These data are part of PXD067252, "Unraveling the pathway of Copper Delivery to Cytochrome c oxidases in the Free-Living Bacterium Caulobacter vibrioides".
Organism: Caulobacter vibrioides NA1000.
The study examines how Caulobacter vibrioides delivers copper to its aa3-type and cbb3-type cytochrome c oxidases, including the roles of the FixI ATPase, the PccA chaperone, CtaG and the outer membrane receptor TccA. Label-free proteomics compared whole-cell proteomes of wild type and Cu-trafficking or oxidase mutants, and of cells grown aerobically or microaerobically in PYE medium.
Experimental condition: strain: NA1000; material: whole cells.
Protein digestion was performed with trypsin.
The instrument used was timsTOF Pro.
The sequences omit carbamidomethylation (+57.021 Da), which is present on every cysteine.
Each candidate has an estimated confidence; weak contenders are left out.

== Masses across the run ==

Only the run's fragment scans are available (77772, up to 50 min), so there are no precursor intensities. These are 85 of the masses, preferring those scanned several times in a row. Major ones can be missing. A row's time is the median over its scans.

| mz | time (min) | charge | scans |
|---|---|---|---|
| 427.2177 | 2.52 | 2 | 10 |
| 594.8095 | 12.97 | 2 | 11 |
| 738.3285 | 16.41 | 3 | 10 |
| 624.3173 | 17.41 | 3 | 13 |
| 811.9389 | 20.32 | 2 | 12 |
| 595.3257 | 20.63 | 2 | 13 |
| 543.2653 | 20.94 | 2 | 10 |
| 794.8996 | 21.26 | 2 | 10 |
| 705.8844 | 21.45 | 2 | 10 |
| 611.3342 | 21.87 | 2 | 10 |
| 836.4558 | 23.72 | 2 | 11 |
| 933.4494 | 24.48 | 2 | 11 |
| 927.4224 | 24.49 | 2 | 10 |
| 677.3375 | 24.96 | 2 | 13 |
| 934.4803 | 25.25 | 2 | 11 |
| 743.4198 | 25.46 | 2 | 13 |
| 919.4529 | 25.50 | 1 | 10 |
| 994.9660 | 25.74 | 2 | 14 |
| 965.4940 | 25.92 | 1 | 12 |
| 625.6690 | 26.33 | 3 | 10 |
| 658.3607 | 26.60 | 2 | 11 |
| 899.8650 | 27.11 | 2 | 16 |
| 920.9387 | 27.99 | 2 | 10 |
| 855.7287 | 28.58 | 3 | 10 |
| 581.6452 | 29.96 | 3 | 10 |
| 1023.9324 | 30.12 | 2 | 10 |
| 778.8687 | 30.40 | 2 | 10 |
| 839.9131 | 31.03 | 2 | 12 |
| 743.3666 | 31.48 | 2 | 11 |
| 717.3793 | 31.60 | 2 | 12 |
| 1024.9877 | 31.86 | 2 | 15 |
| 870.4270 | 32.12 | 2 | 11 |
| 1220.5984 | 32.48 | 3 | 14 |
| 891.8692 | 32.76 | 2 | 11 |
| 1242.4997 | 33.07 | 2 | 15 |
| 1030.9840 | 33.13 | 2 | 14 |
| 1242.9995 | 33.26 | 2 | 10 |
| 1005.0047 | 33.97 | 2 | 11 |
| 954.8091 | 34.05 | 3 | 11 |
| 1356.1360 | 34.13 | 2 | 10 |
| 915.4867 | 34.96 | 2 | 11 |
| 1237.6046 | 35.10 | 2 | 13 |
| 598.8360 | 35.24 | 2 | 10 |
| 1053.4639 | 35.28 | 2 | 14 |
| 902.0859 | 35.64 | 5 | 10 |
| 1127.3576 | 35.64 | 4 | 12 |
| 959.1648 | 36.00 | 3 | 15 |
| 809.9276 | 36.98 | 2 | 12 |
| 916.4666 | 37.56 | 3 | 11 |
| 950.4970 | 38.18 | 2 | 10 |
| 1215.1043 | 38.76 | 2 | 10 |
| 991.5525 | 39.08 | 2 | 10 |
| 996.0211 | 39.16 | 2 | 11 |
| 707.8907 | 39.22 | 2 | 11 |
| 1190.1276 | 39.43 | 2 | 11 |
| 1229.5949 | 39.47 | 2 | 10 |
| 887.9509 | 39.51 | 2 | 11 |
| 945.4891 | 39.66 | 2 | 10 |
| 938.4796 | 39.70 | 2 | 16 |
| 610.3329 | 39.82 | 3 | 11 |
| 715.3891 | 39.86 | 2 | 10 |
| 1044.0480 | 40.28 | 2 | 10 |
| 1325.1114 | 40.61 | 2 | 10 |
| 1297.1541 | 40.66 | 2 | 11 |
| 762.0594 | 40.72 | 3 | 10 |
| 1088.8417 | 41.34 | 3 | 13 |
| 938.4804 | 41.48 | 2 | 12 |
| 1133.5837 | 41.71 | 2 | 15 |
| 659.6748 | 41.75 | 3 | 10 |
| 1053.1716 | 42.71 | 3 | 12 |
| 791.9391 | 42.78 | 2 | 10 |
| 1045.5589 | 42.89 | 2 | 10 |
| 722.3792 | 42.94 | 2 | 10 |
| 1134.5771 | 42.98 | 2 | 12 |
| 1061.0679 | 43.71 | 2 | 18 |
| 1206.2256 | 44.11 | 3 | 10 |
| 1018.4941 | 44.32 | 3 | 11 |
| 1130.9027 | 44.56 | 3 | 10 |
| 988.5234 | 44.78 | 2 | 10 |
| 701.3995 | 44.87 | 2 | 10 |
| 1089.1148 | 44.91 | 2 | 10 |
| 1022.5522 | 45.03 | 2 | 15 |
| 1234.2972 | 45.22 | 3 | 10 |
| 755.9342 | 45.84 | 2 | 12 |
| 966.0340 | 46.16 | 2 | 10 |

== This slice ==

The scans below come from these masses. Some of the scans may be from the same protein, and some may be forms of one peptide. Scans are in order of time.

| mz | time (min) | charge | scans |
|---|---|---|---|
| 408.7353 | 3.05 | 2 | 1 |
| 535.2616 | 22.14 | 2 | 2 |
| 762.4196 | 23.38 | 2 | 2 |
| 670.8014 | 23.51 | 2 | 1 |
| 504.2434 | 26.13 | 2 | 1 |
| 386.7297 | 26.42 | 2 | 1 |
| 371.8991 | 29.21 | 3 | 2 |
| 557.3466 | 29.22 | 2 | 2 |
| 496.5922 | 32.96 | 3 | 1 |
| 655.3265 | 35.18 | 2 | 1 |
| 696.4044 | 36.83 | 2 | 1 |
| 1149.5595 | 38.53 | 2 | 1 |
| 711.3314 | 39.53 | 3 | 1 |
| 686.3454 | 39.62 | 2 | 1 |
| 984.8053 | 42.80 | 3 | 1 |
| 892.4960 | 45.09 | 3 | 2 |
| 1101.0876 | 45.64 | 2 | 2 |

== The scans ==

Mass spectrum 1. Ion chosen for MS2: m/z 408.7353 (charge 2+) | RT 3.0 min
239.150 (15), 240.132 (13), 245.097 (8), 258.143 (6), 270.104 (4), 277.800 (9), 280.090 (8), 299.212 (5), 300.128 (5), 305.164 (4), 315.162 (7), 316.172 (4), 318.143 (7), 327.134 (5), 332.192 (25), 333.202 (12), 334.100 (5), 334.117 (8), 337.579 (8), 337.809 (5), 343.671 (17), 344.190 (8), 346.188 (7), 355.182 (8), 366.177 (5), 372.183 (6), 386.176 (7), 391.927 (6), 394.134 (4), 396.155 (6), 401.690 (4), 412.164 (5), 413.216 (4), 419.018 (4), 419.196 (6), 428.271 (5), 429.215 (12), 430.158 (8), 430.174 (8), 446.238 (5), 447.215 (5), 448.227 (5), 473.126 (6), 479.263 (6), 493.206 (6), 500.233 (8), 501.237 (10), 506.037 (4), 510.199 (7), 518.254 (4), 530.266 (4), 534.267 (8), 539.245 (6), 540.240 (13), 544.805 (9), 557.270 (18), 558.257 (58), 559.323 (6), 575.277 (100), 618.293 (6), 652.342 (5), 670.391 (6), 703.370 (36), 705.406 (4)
Assignments: y3 = 332.192, y4 = 447.215, y5 = 518.254, y6 = 575.277, y7 = 703.370, b3 = 299.212, y2-NH3 = 258.143, y3-NH3 = 315.162, y4-H2O = 429.215, y5-NH3 = 501.237, y6-H2O = 557.270, y6-NH3 = 558.257, y7-NH3^2 = 343.671, b7-H2O = 652.342
First choice: IKGADGQK - 0.99
Source protein: DNA methyltransferase CcrM (ccrMIM, B8GZ33)

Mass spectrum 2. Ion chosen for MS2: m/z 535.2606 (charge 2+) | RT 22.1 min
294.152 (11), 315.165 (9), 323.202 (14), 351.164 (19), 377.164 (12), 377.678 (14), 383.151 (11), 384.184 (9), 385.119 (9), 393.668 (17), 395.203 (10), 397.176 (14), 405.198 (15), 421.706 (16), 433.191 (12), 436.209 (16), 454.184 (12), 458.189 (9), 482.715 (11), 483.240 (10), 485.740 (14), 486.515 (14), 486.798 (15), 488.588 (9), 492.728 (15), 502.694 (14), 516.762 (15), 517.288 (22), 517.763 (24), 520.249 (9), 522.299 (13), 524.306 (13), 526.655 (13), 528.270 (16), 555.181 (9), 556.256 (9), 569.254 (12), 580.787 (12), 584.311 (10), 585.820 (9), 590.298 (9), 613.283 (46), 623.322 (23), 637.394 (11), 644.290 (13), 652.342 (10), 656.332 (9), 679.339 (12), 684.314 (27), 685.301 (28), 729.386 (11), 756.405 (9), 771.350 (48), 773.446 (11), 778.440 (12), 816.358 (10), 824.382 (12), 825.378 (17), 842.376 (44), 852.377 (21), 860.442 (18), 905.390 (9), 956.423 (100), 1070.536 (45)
Assignments: y4 = 556.256, y5 = 613.283, y6 = 684.314, y7 = 771.350, y8 = 842.376, y9 = 956.423, y7-H2O^2 = 377.164, y8-H2O = 824.382
First choice: LNASAGYSMR - 0.99
Source protein: Acetyltransferase (CCNA_02292, A0A0H3CA20)

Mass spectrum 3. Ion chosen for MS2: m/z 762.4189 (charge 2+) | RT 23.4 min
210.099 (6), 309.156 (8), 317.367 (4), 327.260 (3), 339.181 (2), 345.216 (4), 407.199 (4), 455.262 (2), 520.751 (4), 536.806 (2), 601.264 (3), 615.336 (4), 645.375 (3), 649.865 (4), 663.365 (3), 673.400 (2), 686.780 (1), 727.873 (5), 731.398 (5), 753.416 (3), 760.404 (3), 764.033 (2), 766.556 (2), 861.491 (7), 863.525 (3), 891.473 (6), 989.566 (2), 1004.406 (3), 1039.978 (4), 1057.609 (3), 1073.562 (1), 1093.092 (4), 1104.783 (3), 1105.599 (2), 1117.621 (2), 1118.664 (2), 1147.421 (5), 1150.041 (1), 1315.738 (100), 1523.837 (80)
Assignments: y7 = 861.491, y8 = 989.566, y9 = 1117.621, y11 = 1315.738, b4 = 407.199, b6 = 663.365, b7 = 760.404, b10 = 1073.562, y11-NH3^2 = 649.865, prec-H2O^2 = 753.416
First choice: AHPTQKPEALLYR - 0.98
Source protein: DNA methyltransferase CcrM (ccrMIM, B8GZ33)

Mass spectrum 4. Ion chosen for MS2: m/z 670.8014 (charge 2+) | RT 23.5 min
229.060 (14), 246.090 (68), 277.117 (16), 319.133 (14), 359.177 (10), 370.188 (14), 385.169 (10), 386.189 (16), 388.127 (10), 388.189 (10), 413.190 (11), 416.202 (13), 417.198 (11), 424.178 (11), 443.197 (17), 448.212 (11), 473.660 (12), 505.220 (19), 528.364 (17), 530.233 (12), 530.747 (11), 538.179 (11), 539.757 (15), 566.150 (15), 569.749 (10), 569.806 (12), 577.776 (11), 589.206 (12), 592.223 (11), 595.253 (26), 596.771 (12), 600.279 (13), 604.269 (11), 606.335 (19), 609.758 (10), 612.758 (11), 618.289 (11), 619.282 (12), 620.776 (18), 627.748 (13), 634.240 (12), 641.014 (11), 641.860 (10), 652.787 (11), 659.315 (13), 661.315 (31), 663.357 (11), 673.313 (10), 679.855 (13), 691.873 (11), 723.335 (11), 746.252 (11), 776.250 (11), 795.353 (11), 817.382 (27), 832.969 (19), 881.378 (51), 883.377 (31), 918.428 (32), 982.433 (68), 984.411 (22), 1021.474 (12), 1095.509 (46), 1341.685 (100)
Assignments: y4 = 448.212, y5 = 595.253, y8 = 881.378, y9 = 982.433, y10 = 1095.509, b2 = 246.090, b3 = 359.177, b6 = 618.289, y6-CH4SO = 659.315, y8-CH4SO = 817.382, y9-CH4SO = 918.428, b2-NH3 = 229.060, b4-NH3 = 443.197, b5-NH3 = 530.233, b6-H2O = 600.279
First choice: NMLTSAQM[Oxidation]ASDR - 0.99
Source protein: histidine kinase (cenK, A0A0H3C509)

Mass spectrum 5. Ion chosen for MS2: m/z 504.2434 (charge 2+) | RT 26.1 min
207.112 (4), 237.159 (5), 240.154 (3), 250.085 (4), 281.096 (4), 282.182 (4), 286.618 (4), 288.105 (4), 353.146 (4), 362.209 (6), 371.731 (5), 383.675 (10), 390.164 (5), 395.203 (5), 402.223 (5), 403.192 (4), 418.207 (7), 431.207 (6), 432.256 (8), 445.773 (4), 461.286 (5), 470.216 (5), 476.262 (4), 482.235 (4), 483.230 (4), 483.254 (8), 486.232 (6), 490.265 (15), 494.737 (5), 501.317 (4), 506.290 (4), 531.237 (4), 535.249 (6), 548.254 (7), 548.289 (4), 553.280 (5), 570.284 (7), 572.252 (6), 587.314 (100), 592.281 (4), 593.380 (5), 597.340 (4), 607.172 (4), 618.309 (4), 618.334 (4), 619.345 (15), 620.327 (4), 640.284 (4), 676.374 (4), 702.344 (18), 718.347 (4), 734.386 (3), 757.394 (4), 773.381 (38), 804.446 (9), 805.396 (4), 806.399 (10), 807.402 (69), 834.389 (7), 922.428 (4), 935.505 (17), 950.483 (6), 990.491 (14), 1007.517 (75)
Assignments: y4 = 490.265, y5 = 587.314, y6 = 702.344, y7 = 773.381, b7 = 718.347, y5-NH3 = 570.284, a2 = 207.112
First choice: SFADPSLDR - 0.99
Source protein: UDP-2,3-diacylglucosamine pyrophosphatase LpxI (lpxI, Q9A716)

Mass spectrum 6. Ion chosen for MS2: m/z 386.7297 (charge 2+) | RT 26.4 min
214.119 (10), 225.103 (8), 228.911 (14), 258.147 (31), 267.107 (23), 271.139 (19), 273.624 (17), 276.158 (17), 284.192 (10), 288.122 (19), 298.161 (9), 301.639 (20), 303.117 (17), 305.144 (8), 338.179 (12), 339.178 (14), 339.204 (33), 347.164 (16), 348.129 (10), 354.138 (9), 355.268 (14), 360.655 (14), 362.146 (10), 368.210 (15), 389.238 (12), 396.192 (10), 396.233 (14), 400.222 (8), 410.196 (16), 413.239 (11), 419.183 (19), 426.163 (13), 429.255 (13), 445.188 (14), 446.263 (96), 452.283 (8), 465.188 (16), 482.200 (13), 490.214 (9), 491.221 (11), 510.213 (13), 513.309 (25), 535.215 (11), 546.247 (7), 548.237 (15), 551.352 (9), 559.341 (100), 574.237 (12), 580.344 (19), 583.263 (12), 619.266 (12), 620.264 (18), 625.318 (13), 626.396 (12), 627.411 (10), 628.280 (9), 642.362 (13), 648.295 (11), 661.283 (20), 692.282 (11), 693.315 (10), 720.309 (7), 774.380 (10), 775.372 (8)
Assignments: y2 = 276.158, y3 = 389.238, y4 = 446.263, y5 = 559.341, b3 = 214.119, y2-H2O = 258.147, LGIE internal = 413.239
First choice: GGVLGIEK - 0.95
Source protein: cytochrome-c oxidase (coxC, A0A0H3CF49)

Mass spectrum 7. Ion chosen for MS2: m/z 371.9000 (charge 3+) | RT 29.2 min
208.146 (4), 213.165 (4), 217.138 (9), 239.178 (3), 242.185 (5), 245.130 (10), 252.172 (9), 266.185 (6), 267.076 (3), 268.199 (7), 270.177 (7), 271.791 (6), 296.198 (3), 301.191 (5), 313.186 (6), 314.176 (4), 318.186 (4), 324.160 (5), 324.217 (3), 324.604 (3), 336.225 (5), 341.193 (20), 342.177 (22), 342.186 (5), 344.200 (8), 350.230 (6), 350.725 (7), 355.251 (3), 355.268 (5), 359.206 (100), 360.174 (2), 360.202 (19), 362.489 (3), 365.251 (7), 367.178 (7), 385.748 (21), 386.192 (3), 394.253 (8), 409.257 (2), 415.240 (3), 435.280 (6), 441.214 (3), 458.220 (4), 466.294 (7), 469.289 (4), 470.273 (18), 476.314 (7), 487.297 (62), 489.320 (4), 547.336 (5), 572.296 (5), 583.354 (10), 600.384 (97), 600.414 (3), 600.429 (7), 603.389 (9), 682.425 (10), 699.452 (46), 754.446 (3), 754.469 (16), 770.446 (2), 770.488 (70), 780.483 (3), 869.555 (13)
Assignments: y3 = 359.206, y4 = 487.297, y5 = 600.384, y6 = 699.452, y6^2 = 350.230, y7 = 770.488, y7^2 = 385.748, y8 = 869.555, y8^2 = 435.280, b2 = 245.130, b3 = 344.200, b4 = 415.240, y3-H2O = 341.193, y3-NH3 = 342.177, y4-H2O = 469.289, y4-NH3 = 470.273, y5-NH3 = 583.354, y6-NH3 = 682.425, a2 = 217.138, IK internal = 242.185, KPS internal = 313.186
First choice: MIVAVIKPSR - 0.99
Source protein: Nitrogen regulatory protein P-II (glnC, A0A0H3C637)

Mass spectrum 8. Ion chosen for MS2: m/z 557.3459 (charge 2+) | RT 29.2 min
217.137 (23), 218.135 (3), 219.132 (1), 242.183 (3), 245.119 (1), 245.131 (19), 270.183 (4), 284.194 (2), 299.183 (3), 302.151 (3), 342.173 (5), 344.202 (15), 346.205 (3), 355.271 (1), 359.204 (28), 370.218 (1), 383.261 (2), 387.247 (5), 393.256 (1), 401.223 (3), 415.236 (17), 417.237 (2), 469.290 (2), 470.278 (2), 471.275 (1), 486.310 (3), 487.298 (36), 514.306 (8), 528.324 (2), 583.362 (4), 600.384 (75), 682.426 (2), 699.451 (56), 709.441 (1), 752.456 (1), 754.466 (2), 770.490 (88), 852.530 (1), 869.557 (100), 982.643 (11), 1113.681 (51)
Same neutral mass as scan 7, in a different charge state and at about the same time. Recurring here: scan 7's b3, b4, y3, y4, y5, y6, y7 and y8.
Assignments: y3 = 359.204, y4 = 487.298, y5 = 600.384, y6 = 699.451, y7 = 770.490, y8 = 869.557, y9 = 982.643, b2 = 245.131, b3 = 344.202, b4 = 415.236, b5 = 514.306, b8 = 852.530, y3-NH3 = 342.173, y4-H2O = 469.290, y4-NH3 = 470.278, y5-NH3 = 583.362, y6-NH3 = 682.426, a2 = 217.137, a5 = 486.310, prec = 1113.681, VAV internal = 270.183
First choice: MIVAVIKPSR - 0.99
Source protein: Nitrogen regulatory protein P-II (glnC, A0A0H3C637)

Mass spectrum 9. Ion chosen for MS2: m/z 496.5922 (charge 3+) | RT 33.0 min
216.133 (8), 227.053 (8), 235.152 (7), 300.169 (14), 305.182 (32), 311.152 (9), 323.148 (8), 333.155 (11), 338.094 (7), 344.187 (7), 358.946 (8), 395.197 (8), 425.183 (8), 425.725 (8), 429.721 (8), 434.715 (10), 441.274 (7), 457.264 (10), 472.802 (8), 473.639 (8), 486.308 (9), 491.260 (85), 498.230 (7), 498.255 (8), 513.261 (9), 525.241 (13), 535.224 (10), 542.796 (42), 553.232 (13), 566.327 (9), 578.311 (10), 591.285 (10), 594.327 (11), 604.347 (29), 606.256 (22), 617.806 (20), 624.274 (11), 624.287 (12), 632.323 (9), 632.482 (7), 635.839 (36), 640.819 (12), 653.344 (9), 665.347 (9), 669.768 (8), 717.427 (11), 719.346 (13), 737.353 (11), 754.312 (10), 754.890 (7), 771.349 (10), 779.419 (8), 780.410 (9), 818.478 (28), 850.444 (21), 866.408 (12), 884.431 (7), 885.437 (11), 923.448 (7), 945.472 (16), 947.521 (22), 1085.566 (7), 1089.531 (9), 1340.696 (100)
Assignments: y3 = 305.182, y4 = 491.260, y5 = 604.347, y6 = 717.427, y7 = 818.478, y8 = 947.521, y9^2 = 542.796, y10^2 = 578.311, y12 = 1340.696, b3 = 333.155, b7 = 771.349, b8 = 884.431, y2-H2O = 216.133, b7-NH3 = 754.312, b8-H2O = 866.408, IW internal = 300.169, NAH internal = 323.148, ETLI internal = 457.264
First choice: FANAHETLIWASK - 0.99
Source protein: DNA methyltransferase CcrM (ccrMIM, B8GZ33)

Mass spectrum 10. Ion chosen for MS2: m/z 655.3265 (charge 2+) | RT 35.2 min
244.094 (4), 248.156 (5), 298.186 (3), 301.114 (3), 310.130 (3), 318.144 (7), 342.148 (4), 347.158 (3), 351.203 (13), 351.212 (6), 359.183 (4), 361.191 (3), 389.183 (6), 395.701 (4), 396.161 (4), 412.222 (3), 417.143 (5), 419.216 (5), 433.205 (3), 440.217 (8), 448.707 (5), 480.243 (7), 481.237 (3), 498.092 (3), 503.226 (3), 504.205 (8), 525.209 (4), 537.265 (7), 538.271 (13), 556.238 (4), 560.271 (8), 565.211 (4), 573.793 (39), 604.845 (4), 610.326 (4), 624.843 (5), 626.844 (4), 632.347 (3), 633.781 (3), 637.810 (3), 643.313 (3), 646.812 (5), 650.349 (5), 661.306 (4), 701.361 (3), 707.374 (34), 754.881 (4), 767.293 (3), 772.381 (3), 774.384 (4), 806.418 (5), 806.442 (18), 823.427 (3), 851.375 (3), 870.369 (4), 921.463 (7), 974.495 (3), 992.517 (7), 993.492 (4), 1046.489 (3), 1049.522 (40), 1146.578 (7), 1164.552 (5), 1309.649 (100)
Assignments: y3 = 351.203, y4 = 480.243, y5 = 537.265, y6 = 650.349, y7 = 707.374, y8 = 806.442, y9 = 921.463, y10 = 992.517, y11 = 1049.522, y12 = 1146.578, y12^2 = 573.793, b3 = 318.144, b4 = 389.183, b5 = 504.205, y6-H2O = 632.347, y10-H2O = 974.495, prec-NH3^2 = 646.812, prec = 1309.649, GAD internal = 244.094, PGADV internal = 440.217
First choice: YPGADVGIGEFGK - 0.99
Source protein: UDP-2,3-diacylglucosamine pyrophosphatase LpxI (lpxI, Q9A716)

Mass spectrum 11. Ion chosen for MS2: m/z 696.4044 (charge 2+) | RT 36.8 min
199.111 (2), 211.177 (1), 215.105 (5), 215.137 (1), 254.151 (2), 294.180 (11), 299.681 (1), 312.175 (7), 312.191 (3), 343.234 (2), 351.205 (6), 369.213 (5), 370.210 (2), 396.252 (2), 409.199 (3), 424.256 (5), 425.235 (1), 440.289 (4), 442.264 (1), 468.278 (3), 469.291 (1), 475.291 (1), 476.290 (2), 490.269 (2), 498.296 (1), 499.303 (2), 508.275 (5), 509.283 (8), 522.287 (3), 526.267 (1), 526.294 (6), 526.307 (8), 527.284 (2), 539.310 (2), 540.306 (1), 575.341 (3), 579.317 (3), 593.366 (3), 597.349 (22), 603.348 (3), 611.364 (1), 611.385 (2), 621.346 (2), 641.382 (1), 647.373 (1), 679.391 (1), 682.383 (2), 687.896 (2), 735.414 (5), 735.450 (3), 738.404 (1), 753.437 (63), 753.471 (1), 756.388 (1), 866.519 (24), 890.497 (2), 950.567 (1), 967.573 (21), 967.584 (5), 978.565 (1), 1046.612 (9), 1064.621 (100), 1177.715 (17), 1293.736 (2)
Assignments: y2 = 312.175, y4 = 526.307, y5 = 597.349, y7 = 753.437, y8 = 866.519, y9 = 967.573, y10 = 1064.621, y11 = 1177.715, b2 = 215.105, b4 = 425.235, b5 = 526.294, y4-NH3 = 509.283, y6-NH3 = 679.391, y7-H2O = 735.414, y9-H2O^2 = 475.291, y10-H2O = 1046.612, b5-H2O = 508.275, a5 = 498.296, prec-NH3^2 = 687.896, TI internal = 215.137, LPT-H2O internal = 294.180, LPT internal = 312.191, PTIG internal = 369.213
First choice: VDLPTIGVATIHR - 0.99
Source protein: UDP-2,3-diacylglucosamine pyrophosphatase LpxI (lpxI, Q9A716)

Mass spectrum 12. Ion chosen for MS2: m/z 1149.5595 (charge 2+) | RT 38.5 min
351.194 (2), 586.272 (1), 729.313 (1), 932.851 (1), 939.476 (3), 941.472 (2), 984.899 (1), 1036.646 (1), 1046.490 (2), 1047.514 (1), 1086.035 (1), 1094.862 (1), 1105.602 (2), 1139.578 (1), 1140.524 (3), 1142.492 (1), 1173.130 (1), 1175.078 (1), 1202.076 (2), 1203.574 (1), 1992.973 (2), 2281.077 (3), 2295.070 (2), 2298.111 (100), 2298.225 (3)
Assignments: y18^2 = 939.476, y19 = 1992.973, prec = 2298.111
First choice: SFADPSLDRYPGADVGIGEFGK - 0.60
Source protein: UDP-2,3-diacylglucosamine pyrophosphatase LpxI (lpxI, Q9A716), if the peptide is right

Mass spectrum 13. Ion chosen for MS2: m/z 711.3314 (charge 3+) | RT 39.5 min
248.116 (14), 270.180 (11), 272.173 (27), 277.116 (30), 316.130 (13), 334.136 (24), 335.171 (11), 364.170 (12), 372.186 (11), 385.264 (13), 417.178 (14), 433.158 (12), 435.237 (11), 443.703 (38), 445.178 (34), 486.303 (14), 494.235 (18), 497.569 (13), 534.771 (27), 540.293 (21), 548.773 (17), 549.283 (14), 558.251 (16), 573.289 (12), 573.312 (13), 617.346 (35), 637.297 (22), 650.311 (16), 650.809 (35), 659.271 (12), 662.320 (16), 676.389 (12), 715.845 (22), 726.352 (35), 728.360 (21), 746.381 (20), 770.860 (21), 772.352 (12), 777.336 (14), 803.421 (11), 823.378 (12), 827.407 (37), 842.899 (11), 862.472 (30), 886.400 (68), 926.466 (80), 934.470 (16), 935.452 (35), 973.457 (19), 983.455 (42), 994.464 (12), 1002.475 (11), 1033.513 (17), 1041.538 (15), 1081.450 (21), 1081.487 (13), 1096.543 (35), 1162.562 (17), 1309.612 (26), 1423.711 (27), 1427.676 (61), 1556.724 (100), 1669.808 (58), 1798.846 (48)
Assignments: y2 = 272.173, y4 = 486.303, y5 = 617.346, y6 = 746.381, y7 = 803.421, y9 = 1033.513, y10 = 1162.562, y11^2 = 650.311, y13 = 1427.676, y14 = 1556.724, y15 = 1669.808, y16 = 1798.846, y17^2 = 973.457, b3 = 334.136, b3-H2O = 316.130, b4-H2O = 445.178, b5-H2O = 558.251, b10-H2O = 1081.450, EVMG internal = 417.178
First choice: EGFEIEGAHEVMGEMTLPR - 0.99
Source protein: UDP-2,3-diacylglucosamine pyrophosphatase LpxI (lpxI, Q9A716)

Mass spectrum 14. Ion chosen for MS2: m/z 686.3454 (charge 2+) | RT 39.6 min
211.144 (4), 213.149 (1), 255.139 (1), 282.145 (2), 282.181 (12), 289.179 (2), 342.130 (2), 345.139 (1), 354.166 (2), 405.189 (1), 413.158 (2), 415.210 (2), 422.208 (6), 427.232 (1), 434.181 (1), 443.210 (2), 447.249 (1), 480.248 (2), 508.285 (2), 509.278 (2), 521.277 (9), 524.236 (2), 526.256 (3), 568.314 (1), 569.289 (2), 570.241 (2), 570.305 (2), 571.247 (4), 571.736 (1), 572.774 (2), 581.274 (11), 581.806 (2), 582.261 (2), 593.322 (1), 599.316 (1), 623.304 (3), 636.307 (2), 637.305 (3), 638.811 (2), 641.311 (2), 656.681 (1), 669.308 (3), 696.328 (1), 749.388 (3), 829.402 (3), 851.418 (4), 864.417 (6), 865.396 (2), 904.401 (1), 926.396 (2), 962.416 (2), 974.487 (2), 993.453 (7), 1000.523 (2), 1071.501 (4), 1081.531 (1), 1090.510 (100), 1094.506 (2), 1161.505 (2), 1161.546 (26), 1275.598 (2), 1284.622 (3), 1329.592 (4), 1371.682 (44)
Assignments: y4 = 422.208, y5 = 521.277, y6 = 636.307, y7 = 749.388, y8 = 864.417, y9 = 993.453, y10 = 1090.510, y11 = 1161.546, y11^2 = 581.274, b2 = 211.144, b3 = 282.181, b5 = 508.285, b6 = 623.304, b8 = 851.418, b10 = 1081.531, prec = 1371.682, PED internal = 342.130, PEDLD internal = 570.241, PEDLDV internal = 669.308
First choice: PIAPEDLDVMGSK - 0.99
Source protein: DNA methyltransferase CcrM (ccrMIM, B8GZ33)

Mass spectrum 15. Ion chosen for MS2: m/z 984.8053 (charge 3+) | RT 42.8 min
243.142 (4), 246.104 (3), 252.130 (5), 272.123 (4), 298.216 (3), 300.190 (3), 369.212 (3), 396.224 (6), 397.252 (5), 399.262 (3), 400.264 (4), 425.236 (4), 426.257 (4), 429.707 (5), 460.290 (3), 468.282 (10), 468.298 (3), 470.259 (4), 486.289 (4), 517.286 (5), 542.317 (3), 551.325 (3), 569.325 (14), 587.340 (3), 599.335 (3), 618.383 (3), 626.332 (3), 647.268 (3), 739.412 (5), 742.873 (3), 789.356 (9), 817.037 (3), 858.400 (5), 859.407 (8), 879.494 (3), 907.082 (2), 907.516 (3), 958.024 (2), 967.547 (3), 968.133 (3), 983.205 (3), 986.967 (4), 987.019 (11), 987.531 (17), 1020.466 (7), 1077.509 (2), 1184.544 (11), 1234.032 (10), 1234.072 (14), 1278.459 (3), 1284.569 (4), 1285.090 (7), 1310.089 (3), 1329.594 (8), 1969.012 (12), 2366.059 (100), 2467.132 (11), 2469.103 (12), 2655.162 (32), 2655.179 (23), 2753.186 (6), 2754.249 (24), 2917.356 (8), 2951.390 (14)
Assignments: y4 = 517.286, y7 = 858.400, y7^2 = 429.707, y20^2 = 1077.509, y22 = 2366.059, y23 = 2467.132, y23^2 = 1234.072, y24^2 = 1284.569, y25 = 2655.179, y26 = 2754.249, b3 = 298.216, b5 = 486.289, b6 = 587.340, y11-H2O = 1184.544, b5-H2O = 468.282, b6-H2O = 569.325
First choice: VVVSTTPDDAFEAVFTATAGDPEDGRER - 0.90
Source protein: Acetyltransferase (CCNA_02292, A0A0H3CA20)
Likely co-fragmented peptide: GAPAVVMLGGDEIAAGTVTIK (2+), giving b5 = 396.224, y6 = 618.383, b7 = 626.332, b8 = 739.412

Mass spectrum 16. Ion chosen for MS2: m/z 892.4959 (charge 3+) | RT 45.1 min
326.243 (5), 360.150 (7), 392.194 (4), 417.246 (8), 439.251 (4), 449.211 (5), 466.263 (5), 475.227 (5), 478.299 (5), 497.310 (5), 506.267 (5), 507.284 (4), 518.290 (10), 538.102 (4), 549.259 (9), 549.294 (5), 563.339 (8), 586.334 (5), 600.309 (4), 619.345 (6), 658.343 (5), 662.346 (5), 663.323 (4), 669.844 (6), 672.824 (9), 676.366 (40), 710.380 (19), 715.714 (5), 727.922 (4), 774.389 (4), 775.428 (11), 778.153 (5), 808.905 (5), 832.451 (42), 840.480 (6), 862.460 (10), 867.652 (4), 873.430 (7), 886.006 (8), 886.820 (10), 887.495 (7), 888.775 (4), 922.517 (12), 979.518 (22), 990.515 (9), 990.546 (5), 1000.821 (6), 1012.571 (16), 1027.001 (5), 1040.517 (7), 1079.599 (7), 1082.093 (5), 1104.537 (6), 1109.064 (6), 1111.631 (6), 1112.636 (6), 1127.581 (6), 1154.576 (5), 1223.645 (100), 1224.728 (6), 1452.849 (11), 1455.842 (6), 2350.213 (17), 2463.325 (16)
Assignments: y5 = 417.246, y6 = 518.290, y7 = 619.345, y8 = 676.366, y9 = 775.428, y10 = 832.451, y11 = 979.518, y13 = 1223.645, y14^2 = 669.844, y24 = 2350.213, y25 = 2463.325, b3 = 326.243, b10 = 1012.571, b11 = 1111.631, b12 = 1224.728, b14 = 1452.849, b17^2 = 922.517, b21^2 = 1079.599, y8-H2O = 658.343, b16-NH3^2 = 840.480, prec-NH3^3 = 886.820, b11 isotope = 1112.636
First choice: VILSTTKPGDVILDPFFGVGTTGAAAK - 0.99
Source protein: DNA methyltransferase CcrM (ccrMIM, B8GZ33)

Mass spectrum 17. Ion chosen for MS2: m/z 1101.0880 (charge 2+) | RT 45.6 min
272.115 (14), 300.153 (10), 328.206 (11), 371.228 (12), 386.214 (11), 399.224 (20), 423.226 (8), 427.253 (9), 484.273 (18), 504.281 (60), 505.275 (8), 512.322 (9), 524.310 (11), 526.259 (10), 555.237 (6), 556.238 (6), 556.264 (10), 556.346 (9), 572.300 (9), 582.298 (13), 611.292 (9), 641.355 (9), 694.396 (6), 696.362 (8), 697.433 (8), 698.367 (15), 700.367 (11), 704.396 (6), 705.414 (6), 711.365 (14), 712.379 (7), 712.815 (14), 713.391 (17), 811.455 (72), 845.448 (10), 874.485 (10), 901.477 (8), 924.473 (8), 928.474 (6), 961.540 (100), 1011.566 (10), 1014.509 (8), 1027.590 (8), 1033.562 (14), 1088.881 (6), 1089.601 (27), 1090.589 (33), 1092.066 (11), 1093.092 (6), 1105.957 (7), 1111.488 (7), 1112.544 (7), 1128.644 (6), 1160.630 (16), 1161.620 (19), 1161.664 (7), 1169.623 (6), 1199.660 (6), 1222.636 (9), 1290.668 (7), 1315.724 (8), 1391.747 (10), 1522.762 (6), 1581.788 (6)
Assignments: y4 = 504.281, y6 = 704.396, y8 = 874.485, y9 = 961.540, y11 = 1089.601, y12 = 1160.630, y17^2 = 845.448, b3 = 300.153, b4 = 399.224, b6 = 641.355, b7 = 712.379, b8 = 811.455, b12 = 1169.623, y12-NH3^2 = 572.300, b13-H2O = 1222.636, a4 = 371.228, prec-H2O^2 = 1092.066
First choice: LDAVLEAVTEAGASGLTVTEVR - 0.99
Source protein: Nitrogen regulatory protein P-II (glnC, A0A0H3C637)

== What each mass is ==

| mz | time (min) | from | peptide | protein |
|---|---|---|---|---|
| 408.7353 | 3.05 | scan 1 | IKGADGQK | ccrMIM |
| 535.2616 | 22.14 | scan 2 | LNASAGYSMR | Acetyltransferase (A0A0H3CA20) |
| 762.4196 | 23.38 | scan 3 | AHPTQKPEALLYR | ccrMIM |
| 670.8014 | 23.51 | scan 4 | NMLTSAQM[Oxidation]ASDR | cenK |
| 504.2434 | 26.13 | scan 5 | SFADPSLDR | lpxI |
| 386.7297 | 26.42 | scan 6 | GGVLGIEK | coxC |
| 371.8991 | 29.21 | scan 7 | MIVAVIKPSR | glnC |
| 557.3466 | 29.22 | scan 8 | MIVAVIKPSR | glnC |
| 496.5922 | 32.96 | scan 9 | FANAHETLIWASK | ccrMIM |
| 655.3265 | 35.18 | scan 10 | YPGADVGIGEFGK | lpxI |
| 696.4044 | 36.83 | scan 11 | VDLPTIGVATIHR | lpxI |
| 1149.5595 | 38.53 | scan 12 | SFADPSLDRYPGADVGIGEFGK (uncertain) | lpxI, if the peptide is right |
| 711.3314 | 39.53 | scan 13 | EGFEIEGAHEVMGEMTLPR | lpxI |
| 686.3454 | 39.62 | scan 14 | PIAPEDLDVMGSK | ccrMIM |
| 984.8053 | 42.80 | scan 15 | VVVSTTPDDAFEAVFTATAGDPEDGRER | Acetyltransferase (A0A0H3CA20) |
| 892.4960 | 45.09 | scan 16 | VILSTTKPGDVILDPFFGVGTTGAAAK | ccrMIM |
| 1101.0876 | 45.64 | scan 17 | LDAVLEAVTEAGASGLTVTEVR | glnC |

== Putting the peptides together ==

- Scans 1, 3, 9, 14 and 16: 5 peptides of DNA methyltransferase CcrM (ccrMIM, B8GZ33). These scans cover residues 130-142, 180-227 and 255-267 of its 358 residues.
- Scans 2 and 15: 2 peptides of Acetyltransferase (CCNA_02292, A0A0H3CA20). These scans cover residues 28-37 and 113-140 of its 242 residues.
- Scans 5, 10, 11 and 13: 4 peptides of UDP-2,3-diacylglucosamine pyrophosphatase LpxI (lpxI, Q9A716). These scans cover residues 35-56, 118-136 and 224-236 of its 280 residues. Scan 12 may belong here too.
- Scans 7, 8 and 17: 2 peptides of Nitrogen regulatory protein P-II (glnC, A0A0H3C637). These scans cover residues 3-34 of its 114 residues.